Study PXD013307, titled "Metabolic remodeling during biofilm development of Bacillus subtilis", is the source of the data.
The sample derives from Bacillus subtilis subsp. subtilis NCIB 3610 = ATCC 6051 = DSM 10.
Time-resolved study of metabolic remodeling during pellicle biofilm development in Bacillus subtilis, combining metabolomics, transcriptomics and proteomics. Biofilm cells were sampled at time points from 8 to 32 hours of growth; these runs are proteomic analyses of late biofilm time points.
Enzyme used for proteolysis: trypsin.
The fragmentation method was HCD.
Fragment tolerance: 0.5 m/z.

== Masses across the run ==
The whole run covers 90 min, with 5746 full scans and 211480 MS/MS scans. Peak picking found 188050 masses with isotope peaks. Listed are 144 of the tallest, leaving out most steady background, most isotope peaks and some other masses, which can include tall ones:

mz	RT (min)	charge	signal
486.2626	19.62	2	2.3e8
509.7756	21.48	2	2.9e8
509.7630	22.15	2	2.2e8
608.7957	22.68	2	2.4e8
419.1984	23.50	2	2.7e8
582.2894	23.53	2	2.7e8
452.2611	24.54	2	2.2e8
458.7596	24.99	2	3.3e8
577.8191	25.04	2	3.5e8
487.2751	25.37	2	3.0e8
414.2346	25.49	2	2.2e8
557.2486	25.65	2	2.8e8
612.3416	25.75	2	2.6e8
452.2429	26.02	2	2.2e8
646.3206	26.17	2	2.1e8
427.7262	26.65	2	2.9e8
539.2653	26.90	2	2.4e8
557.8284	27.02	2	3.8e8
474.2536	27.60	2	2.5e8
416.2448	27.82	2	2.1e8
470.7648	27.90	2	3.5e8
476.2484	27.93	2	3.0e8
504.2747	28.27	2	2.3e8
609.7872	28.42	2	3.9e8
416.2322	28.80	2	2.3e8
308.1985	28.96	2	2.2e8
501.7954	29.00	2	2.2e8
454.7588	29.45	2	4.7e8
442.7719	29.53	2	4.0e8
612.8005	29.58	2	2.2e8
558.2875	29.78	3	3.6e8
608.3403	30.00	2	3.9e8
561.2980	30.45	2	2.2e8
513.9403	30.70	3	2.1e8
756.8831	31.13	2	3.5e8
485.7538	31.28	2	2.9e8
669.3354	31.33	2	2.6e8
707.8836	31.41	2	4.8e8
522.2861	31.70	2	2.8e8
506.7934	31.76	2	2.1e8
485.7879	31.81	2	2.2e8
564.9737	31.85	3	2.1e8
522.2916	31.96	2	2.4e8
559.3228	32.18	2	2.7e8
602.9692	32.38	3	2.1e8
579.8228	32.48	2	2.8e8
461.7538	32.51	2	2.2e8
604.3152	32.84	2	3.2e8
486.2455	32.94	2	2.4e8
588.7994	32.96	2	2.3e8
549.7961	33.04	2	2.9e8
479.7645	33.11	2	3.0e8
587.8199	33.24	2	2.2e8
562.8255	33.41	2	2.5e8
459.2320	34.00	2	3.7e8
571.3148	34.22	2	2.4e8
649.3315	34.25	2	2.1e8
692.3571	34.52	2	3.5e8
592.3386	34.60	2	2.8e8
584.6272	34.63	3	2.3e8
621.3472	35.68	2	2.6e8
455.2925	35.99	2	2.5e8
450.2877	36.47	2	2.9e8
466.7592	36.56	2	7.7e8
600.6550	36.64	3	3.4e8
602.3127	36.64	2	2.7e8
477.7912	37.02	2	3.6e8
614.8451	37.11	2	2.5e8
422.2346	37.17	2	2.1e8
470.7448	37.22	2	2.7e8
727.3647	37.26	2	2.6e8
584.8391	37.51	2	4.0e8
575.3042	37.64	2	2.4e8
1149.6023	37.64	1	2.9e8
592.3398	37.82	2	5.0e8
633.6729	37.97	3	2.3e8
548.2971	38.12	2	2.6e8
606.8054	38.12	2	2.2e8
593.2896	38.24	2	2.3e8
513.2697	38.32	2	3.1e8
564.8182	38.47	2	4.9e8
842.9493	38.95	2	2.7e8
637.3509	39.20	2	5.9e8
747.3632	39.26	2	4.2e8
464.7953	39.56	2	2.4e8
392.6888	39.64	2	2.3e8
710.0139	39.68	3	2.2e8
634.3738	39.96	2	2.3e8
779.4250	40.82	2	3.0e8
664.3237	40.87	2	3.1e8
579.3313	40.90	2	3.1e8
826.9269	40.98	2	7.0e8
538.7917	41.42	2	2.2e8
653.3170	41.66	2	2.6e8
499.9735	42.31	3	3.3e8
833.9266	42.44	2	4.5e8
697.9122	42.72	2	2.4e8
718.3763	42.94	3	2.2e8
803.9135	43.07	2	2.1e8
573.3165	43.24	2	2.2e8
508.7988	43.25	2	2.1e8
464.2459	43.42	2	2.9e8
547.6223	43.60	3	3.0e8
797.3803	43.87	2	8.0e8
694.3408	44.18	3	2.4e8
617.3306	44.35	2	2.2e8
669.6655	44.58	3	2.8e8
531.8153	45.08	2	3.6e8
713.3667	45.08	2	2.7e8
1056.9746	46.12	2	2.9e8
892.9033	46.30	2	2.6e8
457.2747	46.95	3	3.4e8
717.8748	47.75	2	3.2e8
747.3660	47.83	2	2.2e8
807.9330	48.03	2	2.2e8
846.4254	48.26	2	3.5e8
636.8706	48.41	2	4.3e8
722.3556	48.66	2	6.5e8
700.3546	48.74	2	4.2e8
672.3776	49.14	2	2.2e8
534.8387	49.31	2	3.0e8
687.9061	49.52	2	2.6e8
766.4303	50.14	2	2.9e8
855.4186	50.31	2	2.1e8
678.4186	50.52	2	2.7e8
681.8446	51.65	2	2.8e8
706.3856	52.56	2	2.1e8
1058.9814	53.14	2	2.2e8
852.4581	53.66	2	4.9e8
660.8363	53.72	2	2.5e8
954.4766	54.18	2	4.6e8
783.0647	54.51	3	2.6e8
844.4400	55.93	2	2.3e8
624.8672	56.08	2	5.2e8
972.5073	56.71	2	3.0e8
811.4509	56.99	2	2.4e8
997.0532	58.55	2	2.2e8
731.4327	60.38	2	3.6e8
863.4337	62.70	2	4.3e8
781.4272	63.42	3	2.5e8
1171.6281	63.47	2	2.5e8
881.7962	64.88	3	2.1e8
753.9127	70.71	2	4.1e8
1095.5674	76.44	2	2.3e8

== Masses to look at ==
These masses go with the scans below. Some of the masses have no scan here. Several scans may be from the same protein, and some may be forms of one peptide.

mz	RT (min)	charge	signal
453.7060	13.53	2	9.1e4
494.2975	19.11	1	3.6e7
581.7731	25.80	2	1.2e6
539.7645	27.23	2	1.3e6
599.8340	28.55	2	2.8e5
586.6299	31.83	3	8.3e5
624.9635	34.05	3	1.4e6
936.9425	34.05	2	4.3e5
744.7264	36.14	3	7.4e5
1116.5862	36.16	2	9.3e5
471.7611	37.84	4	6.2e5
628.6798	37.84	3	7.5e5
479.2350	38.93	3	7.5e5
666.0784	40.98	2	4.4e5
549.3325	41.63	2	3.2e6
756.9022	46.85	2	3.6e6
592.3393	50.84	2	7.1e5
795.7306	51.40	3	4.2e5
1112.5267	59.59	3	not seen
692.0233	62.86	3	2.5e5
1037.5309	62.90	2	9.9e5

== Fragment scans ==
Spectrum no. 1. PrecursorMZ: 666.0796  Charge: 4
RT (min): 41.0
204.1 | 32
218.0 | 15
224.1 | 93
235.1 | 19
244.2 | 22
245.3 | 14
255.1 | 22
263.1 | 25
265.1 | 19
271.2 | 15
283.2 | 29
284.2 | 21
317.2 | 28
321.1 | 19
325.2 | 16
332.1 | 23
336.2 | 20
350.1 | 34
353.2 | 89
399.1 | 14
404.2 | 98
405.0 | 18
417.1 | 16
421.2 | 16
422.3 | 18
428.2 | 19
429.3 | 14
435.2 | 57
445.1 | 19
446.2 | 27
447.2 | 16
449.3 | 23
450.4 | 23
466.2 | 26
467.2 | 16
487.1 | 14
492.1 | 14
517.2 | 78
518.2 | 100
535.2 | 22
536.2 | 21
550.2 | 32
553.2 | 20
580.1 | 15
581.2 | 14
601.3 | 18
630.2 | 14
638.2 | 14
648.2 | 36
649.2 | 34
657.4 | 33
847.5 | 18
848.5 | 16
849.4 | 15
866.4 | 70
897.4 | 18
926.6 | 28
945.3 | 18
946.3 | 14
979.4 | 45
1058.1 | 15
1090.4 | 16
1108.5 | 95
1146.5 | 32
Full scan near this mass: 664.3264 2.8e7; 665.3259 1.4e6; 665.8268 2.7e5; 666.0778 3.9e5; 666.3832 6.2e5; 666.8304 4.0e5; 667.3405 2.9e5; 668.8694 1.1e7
Interpretation: none found

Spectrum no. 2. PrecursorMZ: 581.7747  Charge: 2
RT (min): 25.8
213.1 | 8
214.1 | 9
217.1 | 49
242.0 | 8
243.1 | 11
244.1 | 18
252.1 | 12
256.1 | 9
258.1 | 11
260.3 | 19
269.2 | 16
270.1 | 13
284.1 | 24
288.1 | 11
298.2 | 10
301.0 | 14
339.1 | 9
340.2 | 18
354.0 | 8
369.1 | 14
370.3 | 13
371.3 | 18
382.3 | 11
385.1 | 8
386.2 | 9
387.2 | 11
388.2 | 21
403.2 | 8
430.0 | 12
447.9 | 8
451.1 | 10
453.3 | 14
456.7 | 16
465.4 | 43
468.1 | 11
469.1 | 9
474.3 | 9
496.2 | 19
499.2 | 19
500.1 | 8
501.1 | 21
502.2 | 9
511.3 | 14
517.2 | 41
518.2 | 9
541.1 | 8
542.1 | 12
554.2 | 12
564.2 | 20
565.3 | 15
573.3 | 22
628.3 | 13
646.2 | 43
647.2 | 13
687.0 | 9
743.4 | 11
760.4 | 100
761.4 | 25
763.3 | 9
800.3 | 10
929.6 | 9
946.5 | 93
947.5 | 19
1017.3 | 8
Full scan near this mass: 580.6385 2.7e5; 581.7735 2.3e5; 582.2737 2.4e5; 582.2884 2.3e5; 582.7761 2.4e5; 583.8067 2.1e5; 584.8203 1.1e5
Interpretation: SEWNEEQIK (prob. 0.99)
Annotation: b(2) (217.1); y(2) (260.3); b(3)-H2O (385.1); y(3) (388.2); b(3) (403.2); b(4)-H2O (499.2); y(4) or b(4) (517.2); b(5)-H2O or y(5)-H2O (628.3); b(5) or y(5) (646.2); y(6)-NH3 (743.4); y(6) (760.4); y(6) iso1 (761.4); y(7) (946.5); y(7) iso1 (947.5)

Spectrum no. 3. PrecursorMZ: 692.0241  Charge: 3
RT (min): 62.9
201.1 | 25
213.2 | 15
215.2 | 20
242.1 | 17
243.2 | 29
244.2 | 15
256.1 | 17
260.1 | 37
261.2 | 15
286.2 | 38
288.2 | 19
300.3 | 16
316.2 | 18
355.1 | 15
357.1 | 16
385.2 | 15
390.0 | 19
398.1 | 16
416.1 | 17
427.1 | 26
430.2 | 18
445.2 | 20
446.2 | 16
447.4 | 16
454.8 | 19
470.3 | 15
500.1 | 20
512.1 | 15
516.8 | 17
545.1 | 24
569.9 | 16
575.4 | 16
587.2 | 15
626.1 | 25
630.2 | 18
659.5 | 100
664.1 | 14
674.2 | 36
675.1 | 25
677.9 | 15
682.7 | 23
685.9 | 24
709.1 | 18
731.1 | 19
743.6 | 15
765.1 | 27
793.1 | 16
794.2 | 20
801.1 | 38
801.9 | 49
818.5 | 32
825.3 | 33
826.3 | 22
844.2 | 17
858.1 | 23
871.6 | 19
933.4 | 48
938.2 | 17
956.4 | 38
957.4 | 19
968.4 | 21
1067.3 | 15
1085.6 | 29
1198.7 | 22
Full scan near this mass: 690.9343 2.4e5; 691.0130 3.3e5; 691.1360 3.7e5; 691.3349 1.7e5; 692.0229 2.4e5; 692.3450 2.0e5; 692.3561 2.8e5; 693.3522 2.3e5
Interpretation: GIDSAITVPGMVDSWDAVLK (prob. 0.99)
Annotation: y(2)-H2O (242.1); y(2)-NH3 (243.2); y(2) (260.1); b(3) (286.2); b(4)-H2O (355.1); y(4) (430.2); y(9)²⁺ (516.8); y(5) (545.1); y(12)²⁺ (659.5); y(13)²⁺ (709.1); y(6) (731.1); y(7) (818.5); y(8) (933.4)

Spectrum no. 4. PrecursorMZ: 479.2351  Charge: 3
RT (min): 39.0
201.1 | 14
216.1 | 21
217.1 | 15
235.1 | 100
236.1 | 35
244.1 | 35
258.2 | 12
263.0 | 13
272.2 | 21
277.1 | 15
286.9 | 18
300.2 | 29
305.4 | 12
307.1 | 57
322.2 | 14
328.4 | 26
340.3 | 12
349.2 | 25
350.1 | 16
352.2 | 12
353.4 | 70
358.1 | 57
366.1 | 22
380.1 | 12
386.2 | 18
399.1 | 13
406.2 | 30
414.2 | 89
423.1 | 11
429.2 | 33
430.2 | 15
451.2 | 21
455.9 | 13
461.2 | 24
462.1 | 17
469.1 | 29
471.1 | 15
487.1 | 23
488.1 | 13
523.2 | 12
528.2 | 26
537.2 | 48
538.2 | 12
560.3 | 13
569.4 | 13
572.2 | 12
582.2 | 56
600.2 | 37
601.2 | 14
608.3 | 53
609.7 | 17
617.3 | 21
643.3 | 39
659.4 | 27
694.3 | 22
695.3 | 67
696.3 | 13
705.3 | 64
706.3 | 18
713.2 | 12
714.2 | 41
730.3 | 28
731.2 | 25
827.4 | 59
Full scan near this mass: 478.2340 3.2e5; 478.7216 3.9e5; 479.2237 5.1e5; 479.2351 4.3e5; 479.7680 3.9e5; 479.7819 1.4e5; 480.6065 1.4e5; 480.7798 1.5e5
Interpretation: TFHTLMPAMVC(cam)K (prob. 0.99)
Annotation: b(4)²⁺ (244.1); y(2) (307.1); y(6)²⁺ (353.4); a(3) (358.1); b(6)²⁺ (366.1); b(3) (386.2); y(3) (406.2); b(4) (487.1); y(4) (537.2); y(4) iso1 (538.2); b(5) (600.2); b(5) iso1 (601.2); y(5) (608.3); y(6) (705.3); y(6) iso1 (706.3)

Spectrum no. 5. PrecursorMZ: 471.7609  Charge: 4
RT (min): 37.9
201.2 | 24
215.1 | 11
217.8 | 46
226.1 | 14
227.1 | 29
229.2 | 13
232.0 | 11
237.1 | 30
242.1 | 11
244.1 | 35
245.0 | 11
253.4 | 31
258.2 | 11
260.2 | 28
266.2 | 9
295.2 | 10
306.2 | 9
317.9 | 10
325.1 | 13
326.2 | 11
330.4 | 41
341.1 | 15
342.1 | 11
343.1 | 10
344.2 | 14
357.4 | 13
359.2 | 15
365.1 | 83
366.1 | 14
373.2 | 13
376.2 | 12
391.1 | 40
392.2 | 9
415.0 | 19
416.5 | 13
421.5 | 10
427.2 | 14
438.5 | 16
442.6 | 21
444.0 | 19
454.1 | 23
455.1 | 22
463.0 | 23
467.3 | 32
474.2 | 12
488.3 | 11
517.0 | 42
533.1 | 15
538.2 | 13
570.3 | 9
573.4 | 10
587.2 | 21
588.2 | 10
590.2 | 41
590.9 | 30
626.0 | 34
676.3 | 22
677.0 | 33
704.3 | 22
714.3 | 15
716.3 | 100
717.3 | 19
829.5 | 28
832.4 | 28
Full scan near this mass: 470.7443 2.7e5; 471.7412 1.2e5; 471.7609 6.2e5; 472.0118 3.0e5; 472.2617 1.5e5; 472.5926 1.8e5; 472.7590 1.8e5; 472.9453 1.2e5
Interpretation: VHQPATAFSIKDDTLLK (prob. 0.99)
Annotation: b(2) (237.1); y(2)-H2O (242.1); y(2) (260.2); y(5)²⁺ (295.2); b(3) (365.1); b(3) iso1 (366.1); y(3) (373.2); parent-H2O⁴⁺ (467.3); y(4) (474.2); y(9)²⁺ (517.0); y(10)²⁺ (590.2); b(11)²⁺ (590.9); y(11)²⁺ (626.0); y(12)²⁺ (676.3); y(6) (704.3); y(7) (832.4)

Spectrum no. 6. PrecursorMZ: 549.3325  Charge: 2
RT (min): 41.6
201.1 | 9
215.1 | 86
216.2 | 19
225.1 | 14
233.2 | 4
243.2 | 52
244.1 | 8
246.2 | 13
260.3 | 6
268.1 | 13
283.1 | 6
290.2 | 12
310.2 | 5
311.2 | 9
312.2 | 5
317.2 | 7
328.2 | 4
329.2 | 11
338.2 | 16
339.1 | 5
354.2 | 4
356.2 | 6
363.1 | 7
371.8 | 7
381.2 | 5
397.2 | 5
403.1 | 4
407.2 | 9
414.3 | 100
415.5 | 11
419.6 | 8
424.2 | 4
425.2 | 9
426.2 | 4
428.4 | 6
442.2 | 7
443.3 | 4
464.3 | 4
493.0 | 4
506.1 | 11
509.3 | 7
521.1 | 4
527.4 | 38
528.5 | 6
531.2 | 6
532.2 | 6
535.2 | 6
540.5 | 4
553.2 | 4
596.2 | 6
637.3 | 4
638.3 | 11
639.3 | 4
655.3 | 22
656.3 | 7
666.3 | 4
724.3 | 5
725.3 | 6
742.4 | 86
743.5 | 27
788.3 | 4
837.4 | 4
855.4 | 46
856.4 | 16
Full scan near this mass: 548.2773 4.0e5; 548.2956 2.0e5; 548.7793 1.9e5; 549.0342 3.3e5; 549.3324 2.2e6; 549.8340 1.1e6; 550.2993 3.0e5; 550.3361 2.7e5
Interpretation: ELLSQLPAVK (prob. 0.99)
Annotation: a(2) (215.1); b(2)-H2O (225.1); b(2) (243.2); y(2) (246.2); y(3) (317.2); b(3)-H2O (338.2); b(3) (356.2); y(4)-NH3 (397.2); y(4) (414.3); y(4) iso1 (415.5); b(4)-H2O (425.2); b(4) (443.3); y(5) (527.4); y(5) iso1 (528.5); y(6)-NH3 (638.3); y(6)-NH3 iso1 (639.3); y(6) (655.3); y(6) iso1 (656.3); y(7) (742.4); y(7) iso1 (743.5); y(8) (855.4); y(8) iso1 (856.4)

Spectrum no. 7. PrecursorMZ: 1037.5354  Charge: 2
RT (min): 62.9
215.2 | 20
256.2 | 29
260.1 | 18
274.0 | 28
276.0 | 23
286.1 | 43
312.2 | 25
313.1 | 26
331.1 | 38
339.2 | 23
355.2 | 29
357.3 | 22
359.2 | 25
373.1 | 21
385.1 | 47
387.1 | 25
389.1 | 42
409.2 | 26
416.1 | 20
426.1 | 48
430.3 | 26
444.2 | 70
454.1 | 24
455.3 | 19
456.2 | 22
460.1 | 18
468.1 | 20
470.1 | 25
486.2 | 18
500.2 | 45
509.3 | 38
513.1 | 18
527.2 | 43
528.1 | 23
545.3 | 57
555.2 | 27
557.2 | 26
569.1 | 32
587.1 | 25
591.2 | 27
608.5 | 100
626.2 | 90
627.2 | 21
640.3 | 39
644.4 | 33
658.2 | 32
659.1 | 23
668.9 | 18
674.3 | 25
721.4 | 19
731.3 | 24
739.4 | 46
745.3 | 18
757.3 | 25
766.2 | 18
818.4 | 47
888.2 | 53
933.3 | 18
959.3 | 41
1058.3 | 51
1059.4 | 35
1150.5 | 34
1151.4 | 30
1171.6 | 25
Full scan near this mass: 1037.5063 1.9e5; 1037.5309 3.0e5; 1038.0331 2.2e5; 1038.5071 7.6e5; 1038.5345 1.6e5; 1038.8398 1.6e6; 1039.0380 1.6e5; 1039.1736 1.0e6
The same neutral mass as scan 3, in a different charge state and at about the same time. The peaks in common include scan 3's b(3), y(2), y(4), y(5), y(6) and y(7).
Interpretation: GIDSAITVPGMVDSWDAVLK (prob. 0.99)
Annotation: y(2) (260.1); b(3) (286.1); b(4)-H2O (355.2); y(3) (359.2); b(4) (373.1); a(5) (416.1); b(5)-H2O (426.1); y(4) (430.3); b(5) (444.2); y(5) (545.3); b(6) (557.2); b(7)-H2O (640.3); y(6) (731.3); b(8)-H2O (739.4); b(8) (757.3); y(7) (818.4)

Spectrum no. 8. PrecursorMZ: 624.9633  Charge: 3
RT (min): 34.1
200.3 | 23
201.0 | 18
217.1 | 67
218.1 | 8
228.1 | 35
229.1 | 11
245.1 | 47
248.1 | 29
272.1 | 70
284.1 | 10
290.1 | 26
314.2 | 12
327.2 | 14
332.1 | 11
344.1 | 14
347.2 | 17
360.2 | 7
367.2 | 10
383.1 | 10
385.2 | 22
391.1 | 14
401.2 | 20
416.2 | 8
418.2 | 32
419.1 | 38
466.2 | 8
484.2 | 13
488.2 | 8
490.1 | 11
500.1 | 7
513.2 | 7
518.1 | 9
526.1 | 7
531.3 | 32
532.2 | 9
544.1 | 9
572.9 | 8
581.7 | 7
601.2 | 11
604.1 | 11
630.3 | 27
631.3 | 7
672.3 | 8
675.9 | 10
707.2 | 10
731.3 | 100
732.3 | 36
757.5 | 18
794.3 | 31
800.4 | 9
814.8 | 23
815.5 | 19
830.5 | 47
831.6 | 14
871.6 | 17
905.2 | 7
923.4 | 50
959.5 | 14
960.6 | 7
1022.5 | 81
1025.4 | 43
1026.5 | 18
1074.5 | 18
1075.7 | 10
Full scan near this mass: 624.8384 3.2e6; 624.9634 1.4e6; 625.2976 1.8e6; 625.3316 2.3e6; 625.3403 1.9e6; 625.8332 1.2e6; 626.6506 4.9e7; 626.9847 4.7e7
Interpretation: MLDYGMHPQQAISEPR (prob. 0.99)
Annotation: y(3)²⁺ (201.0); a(2) (217.1); b(2) (245.1); y(2) (272.1); a(3) (332.1); b(3) (360.2); y(3)-H2O (383.1); y(3) (401.2); y(4) (488.2); y(9)²⁺ (513.2); y(10)-H2O²⁺ (572.9); y(5) or b(10)²⁺ (601.2); y(6) (672.3); y(12)²⁺ (675.9); y(13)²⁺ (757.5); y(7) (800.4); y(14)²⁺ (814.8); y(15)²⁺ (871.6); y(9) (1025.4); y(9) iso1 (1026.5)

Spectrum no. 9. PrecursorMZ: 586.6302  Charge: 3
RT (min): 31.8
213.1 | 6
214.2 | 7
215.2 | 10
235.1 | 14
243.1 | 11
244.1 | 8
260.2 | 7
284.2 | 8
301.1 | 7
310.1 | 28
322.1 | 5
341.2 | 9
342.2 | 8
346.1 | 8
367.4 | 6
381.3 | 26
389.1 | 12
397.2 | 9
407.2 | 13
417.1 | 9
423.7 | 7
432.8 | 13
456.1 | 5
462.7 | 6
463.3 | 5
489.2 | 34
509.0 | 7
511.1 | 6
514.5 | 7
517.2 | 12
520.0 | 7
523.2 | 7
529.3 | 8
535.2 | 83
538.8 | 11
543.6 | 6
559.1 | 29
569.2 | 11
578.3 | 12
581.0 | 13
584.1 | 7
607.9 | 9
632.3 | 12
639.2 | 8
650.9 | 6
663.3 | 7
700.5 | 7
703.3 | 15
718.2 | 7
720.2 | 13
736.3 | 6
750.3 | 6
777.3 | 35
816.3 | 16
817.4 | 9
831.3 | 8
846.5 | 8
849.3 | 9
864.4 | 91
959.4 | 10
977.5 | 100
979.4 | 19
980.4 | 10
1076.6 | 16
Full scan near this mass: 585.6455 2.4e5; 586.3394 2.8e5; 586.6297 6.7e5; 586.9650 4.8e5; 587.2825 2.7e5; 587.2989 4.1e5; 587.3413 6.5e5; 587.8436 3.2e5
Interpretation: QMVVSPHYLASQAGNR (prob. 0.99)
Annotation: b(2) (260.2); b(3)-H2O (341.2); y(3) (346.1); y(4) (417.1); b(8)-H2O²⁺ (462.7); a(5) (517.2); y(10)²⁺ (559.1); y(6) (632.3); y(12)²⁺ (650.9); y(13)²⁺ (700.5); y(7) (703.3); y(8) (816.3); y(8) iso1 (817.4); y(9) (979.4); y(9) iso1 (980.4)

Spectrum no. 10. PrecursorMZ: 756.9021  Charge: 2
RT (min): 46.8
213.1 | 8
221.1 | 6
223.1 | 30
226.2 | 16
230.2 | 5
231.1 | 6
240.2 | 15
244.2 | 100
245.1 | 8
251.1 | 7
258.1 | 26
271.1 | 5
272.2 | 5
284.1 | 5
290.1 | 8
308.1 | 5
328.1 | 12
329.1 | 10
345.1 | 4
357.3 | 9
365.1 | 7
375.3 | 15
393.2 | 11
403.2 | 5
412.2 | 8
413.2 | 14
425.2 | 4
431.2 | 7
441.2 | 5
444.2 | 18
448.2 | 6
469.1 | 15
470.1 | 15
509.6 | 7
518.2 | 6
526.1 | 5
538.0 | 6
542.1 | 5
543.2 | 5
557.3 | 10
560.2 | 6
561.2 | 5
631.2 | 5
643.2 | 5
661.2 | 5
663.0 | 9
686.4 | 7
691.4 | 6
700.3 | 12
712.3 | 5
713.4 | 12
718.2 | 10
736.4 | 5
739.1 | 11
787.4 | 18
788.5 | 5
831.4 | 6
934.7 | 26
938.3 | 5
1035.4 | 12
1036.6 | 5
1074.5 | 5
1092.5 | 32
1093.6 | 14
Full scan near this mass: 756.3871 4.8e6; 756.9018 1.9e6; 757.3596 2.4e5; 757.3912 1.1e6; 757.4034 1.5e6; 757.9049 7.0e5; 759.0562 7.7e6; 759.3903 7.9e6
Interpretation: IGSYGTFTEISIPK (prob. 0.99)
Annotation: y(2)-H2O (226.2); a(3) (230.2); b(3)-H2O (240.2); y(2) (244.2); b(3) (258.1); y(3) (357.3); a(4) (393.2); b(4)-H2O (403.2); y(4) (444.2); y(5) (557.3); y(12)-H2O²⁺ (663.0); y(6) (686.4); y(13)²⁺ (700.3); y(7) (787.4); y(7) iso1 (788.5); b(9)-H2O (938.3); y(9) (1035.4); y(9) iso1 (1036.6); y(10)-H2O (1074.5); y(10) (1092.5); y(10) iso1 (1093.6)

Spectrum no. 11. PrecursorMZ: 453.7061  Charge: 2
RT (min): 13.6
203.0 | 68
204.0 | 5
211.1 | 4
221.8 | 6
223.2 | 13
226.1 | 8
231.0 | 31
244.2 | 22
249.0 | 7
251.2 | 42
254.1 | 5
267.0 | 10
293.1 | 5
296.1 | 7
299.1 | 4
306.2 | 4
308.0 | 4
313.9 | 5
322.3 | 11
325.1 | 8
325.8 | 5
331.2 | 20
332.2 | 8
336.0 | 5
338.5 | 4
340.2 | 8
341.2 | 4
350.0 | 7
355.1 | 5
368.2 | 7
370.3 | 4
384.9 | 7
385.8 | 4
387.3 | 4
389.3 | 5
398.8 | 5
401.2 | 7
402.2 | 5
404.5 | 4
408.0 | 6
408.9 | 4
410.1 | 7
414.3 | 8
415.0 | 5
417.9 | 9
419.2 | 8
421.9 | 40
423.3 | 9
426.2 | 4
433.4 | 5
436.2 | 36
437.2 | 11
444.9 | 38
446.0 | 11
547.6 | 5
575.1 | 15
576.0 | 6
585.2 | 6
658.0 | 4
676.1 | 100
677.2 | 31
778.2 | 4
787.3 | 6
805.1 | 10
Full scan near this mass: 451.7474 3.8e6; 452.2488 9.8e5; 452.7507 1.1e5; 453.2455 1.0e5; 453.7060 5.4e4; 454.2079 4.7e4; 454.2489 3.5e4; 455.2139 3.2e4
Interpretation: TETEDSPK (prob. 0.99)
Annotation: a(2) (203.0); y(2)-H2O (226.1); b(2) (231.0); y(2) (244.2); y(3) (331.2); parent-H2O²⁺ (444.9); y(5) (575.1); y(6) (676.1); y(6) iso1 (677.2); y(7)-H2O (787.3); y(7) (805.1)

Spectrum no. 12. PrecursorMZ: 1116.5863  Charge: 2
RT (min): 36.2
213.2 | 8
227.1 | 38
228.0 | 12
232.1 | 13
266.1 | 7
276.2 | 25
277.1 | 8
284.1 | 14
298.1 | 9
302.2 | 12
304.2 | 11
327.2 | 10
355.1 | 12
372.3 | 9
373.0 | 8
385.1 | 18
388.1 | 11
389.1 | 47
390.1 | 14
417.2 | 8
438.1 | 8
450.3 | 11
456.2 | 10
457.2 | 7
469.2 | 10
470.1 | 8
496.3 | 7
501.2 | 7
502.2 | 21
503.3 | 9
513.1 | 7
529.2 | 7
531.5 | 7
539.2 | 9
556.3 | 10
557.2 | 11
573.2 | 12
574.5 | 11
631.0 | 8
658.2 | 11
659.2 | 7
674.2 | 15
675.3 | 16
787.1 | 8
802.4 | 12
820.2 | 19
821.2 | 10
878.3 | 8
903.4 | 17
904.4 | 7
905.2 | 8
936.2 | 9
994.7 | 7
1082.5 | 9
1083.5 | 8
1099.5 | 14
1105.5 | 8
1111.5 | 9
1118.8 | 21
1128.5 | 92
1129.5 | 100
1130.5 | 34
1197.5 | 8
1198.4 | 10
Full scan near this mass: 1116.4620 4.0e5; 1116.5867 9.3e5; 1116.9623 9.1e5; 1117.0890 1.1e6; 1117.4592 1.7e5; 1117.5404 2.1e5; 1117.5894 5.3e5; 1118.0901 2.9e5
Interpretation: ILYGTQGGEGQPQTQTAIITR (prob. 0.99)
Annotation: b(2) (227.1); y(2) (276.2); y(3) (389.1); y(4) (502.2); y(4) iso1 (503.3); y(5) (573.2); b(6)-H2O (658.2); y(6) (674.2); y(7) (802.4); y(8) (903.4); y(8) iso1 (904.4); y(10)-NH3 (1111.5); y(10) (1128.5)

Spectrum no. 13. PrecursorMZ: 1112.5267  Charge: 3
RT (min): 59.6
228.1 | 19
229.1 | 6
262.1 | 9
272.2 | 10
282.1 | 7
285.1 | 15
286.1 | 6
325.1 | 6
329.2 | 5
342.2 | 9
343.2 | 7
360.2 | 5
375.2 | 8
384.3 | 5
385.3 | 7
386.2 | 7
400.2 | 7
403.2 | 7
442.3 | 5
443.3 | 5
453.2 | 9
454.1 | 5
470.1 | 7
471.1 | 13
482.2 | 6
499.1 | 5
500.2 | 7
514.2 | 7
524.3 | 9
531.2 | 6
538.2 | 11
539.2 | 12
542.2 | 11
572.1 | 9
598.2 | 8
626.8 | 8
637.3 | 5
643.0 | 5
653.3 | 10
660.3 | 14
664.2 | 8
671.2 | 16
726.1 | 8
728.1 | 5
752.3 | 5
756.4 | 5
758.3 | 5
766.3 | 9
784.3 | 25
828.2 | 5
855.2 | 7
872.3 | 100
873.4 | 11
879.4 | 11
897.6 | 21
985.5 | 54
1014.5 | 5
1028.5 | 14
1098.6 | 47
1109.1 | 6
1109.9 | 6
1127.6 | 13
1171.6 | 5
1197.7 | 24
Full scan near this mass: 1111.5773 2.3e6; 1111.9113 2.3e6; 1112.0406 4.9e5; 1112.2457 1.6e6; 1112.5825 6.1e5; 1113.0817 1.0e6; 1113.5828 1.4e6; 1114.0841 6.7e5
Interpretation: unidentified

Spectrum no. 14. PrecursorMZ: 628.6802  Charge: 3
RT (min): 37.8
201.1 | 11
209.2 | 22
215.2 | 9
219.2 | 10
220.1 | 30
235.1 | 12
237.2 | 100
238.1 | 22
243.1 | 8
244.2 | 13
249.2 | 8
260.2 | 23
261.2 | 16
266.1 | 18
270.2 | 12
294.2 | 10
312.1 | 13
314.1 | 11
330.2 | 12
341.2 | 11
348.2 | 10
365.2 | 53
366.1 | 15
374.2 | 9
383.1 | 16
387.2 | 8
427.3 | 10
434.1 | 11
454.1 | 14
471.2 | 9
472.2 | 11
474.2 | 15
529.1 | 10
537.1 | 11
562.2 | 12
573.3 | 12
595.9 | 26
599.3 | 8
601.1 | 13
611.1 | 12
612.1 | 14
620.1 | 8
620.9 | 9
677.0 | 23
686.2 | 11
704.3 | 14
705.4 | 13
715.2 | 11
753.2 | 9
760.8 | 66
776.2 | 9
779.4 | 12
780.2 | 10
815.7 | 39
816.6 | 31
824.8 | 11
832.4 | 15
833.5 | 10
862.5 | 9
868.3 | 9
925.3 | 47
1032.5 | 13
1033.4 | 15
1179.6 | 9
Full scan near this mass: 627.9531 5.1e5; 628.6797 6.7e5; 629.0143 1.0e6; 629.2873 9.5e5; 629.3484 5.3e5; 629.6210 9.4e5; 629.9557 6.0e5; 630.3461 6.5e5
The same neutral mass as scan 5, in a different charge state and at about the same time. Shared peaks include scan 5's b(2), b(3), y(2), y(4), y(6) and y(7).
Interpretation: VHQPATAFSIKDDTLLK (prob. 0.99)
Annotation: a(2) (209.2); b(2)-H2O (219.2); b(2) (237.2); y(2)-NH3 (243.1); y(2) (260.2); b(3)-NH3 (348.2); b(3) (365.2); b(3) iso1 (366.1); y(4) (474.2); y(16)³⁺ (595.9); y(6) (704.3); y(14)²⁺ (760.8); y(15)²⁺ (824.8); y(7) (832.4); y(7) iso1 (833.5); y(9) (1032.5); y(10) (1179.6)

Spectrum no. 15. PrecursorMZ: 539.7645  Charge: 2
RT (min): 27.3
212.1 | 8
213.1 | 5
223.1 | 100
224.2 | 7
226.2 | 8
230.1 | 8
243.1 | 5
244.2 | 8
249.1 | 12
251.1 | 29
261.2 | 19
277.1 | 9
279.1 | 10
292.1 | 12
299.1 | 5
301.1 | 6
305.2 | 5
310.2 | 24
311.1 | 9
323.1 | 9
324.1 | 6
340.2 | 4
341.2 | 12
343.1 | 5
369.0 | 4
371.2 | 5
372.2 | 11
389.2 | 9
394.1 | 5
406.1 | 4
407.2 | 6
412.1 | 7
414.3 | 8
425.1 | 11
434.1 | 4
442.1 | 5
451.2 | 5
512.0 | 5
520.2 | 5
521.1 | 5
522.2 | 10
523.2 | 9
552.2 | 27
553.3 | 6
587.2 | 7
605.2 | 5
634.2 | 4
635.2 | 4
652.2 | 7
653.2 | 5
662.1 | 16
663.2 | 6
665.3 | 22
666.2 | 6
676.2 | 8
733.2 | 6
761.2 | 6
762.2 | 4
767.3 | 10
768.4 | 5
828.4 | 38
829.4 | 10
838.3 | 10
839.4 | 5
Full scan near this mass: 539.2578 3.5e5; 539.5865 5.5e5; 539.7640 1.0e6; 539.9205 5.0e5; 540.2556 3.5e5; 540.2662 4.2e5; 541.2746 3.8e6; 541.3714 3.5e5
Interpretation: SYYLYQNK (prob. 0.99)
Annotation: a(2) (223.1); y(2)-H2O (243.1); y(2)-NH3 (244.2); b(2) (251.1); y(2) (261.2); y(4)²⁺ (277.1); y(3)-H2O (371.2); y(3)-NH3 (372.2); y(3) (389.2); b(3) (414.3); y(4) (552.2); y(4) iso1 (553.3); y(5) (665.3); y(5) iso1 (666.2); y(6) (828.4); y(6) iso1 (829.4)

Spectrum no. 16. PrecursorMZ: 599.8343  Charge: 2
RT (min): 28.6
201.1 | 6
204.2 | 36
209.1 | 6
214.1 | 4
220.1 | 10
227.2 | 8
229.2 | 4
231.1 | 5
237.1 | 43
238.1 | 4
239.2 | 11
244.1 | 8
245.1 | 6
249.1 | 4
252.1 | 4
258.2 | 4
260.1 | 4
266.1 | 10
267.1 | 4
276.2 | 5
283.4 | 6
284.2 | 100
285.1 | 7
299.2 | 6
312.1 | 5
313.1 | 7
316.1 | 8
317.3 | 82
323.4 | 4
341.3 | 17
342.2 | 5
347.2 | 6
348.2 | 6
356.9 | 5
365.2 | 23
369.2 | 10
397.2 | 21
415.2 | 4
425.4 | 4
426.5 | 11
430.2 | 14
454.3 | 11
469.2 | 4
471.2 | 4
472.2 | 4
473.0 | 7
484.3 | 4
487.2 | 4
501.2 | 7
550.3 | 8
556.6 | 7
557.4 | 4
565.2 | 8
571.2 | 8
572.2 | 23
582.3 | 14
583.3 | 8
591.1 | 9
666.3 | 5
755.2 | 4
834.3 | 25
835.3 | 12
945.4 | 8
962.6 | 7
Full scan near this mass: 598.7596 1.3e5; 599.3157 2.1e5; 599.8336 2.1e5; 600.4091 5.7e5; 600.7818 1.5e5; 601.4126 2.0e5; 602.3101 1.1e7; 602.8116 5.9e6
Against scan 5, the neutral mass is about 685.36 Da lighter. Shared peaks include scan 5's b(2), b(3) and y(2).
Interpretation: VHQPATAFSIK (prob. 0.99)
Annotation: a(2) (209.1); b(2) (237.1); y(2) (260.1); b(3) (365.2); y(7)²⁺ (369.2); y(5) (565.2); parent-H2O²⁺ (591.1); y(6) (666.3); y(8) or b(8)-H2O (834.3); y(9)-NH3 (945.4); y(9) (962.6)

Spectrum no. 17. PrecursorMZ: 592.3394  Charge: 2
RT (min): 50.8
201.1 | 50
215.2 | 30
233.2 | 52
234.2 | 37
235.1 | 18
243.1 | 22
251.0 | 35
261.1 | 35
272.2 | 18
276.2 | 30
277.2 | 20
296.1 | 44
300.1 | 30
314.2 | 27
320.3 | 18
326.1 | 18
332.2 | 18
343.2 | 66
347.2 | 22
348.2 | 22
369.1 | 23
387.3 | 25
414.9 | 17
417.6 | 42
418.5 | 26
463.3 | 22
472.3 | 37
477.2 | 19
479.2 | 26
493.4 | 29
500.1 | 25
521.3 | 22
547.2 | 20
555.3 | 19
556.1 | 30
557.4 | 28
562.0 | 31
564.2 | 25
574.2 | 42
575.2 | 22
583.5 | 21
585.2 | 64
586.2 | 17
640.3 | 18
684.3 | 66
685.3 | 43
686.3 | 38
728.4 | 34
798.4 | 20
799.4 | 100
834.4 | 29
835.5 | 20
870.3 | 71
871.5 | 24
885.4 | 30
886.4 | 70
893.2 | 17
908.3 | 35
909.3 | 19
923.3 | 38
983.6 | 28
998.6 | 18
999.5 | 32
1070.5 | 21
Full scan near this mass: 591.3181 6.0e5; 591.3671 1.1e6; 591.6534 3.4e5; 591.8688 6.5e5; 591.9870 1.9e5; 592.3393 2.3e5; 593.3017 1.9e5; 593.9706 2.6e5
Interpretation: LSLADVLEPAR (prob. 0.99)
Annotation: b(2) (201.1); b(3)-H2O (296.1); b(3) (314.2); y(3) (343.2); y(4) (472.3); parent-H2O²⁺ (583.5); y(5) (585.2); y(5) iso1 (586.2); y(6) (684.3); y(7) (799.4); y(8) (870.3); y(8) iso1 (871.5); y(9) (983.6); y(10) (1070.5)

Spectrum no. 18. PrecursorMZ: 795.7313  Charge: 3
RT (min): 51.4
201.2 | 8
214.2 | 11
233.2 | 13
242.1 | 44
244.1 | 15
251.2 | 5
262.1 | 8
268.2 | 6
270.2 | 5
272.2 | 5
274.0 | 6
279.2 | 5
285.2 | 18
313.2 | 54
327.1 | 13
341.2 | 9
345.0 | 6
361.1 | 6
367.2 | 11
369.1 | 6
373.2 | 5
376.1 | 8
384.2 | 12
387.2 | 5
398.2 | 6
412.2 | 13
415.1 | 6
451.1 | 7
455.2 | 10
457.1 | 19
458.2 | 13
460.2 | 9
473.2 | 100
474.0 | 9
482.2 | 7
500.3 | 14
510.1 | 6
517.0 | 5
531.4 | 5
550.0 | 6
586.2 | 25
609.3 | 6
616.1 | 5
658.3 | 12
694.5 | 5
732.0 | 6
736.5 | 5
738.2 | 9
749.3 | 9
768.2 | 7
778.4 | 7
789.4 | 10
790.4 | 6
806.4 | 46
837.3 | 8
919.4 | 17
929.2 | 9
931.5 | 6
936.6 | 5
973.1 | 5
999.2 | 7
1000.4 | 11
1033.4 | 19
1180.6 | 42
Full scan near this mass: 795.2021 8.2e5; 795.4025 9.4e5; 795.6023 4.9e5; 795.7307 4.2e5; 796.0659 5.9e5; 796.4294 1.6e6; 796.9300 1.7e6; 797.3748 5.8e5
Interpretation: DSGHLVEVVGDYDPLMGQAAAIK (prob. 0.85); else none of these (prob. 0.15)
Annotation: y(2)-H2O or b(3)-H2O (242.1); y(3)-H2O (313.2); y(4)-H2O (384.2); y(5)-H2O (455.2); y(5) (473.2); y(5) iso1 (474.0); a(5) (482.2); y(10)²⁺ (500.3); b(5) (510.1); b(6) (609.3); y(7) (658.3); b(7) (738.2); y(8) (789.4); b(8) (837.3); b(9) (936.6)

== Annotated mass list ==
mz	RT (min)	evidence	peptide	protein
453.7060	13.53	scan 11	TETEDSPK	rsiX
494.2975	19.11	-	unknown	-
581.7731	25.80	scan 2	SEWNEEQIK	rsiX
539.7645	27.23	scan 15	SYYLYQNK	rsiX
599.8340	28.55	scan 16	VHQPATAFSIK	rsiX
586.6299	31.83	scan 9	QMVVSPHYLASQAGNR	ywrD
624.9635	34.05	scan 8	MLDYGMHPQQAISEPR	ywrD
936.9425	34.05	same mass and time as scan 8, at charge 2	MLDYGMHPQQAISEPR	ywrD
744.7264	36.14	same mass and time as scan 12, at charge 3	ILYGTQGGEGQPQTQTAIITR	ywrD
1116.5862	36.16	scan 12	ILYGTQGGEGQPQTQTAIITR	ywrD
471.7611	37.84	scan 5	VHQPATAFSIKDDTLLK	rsiX
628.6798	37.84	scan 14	VHQPATAFSIKDDTLLK	rsiX
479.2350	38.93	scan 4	TFHTLMPAMVC(cam)K	ywrD
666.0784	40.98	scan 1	unknown	-
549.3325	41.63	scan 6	ELLSQLPAVK	rsiX
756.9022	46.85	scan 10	IGSYGTFTEISIPK	rsiX
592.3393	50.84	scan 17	LSLADVLEPAR	ywrD
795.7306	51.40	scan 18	DSGHLVEVVGDYDPLMGQAAAIK	ywrD
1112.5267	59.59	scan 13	unknown	-
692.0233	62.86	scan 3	GIDSAITVPGMVDSWDAVLK	ywrD
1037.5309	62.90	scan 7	GIDSAITVPGMVDSWDAVLK	ywrD

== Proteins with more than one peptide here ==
- Scans 2, 5, 6, 10, 11, 14, 15 and 16: 7 peptides of Anti-sigma-X factor RsiX (rsiX, P35166). These scans cover residues 4-22, 88-95, 183-199, 227-240 and 245-252 of its 368 residues.
- Scans 3, 4, 7, 8, 9, 12, 17 and 18: 7 peptides of Glutathione hydrolase-like YwrD proenzyme (ywrD, O05218). These scans cover residues 10-25, 98-117, 122-132, 398-409, 415-451 and 481-503 of its 525 residues.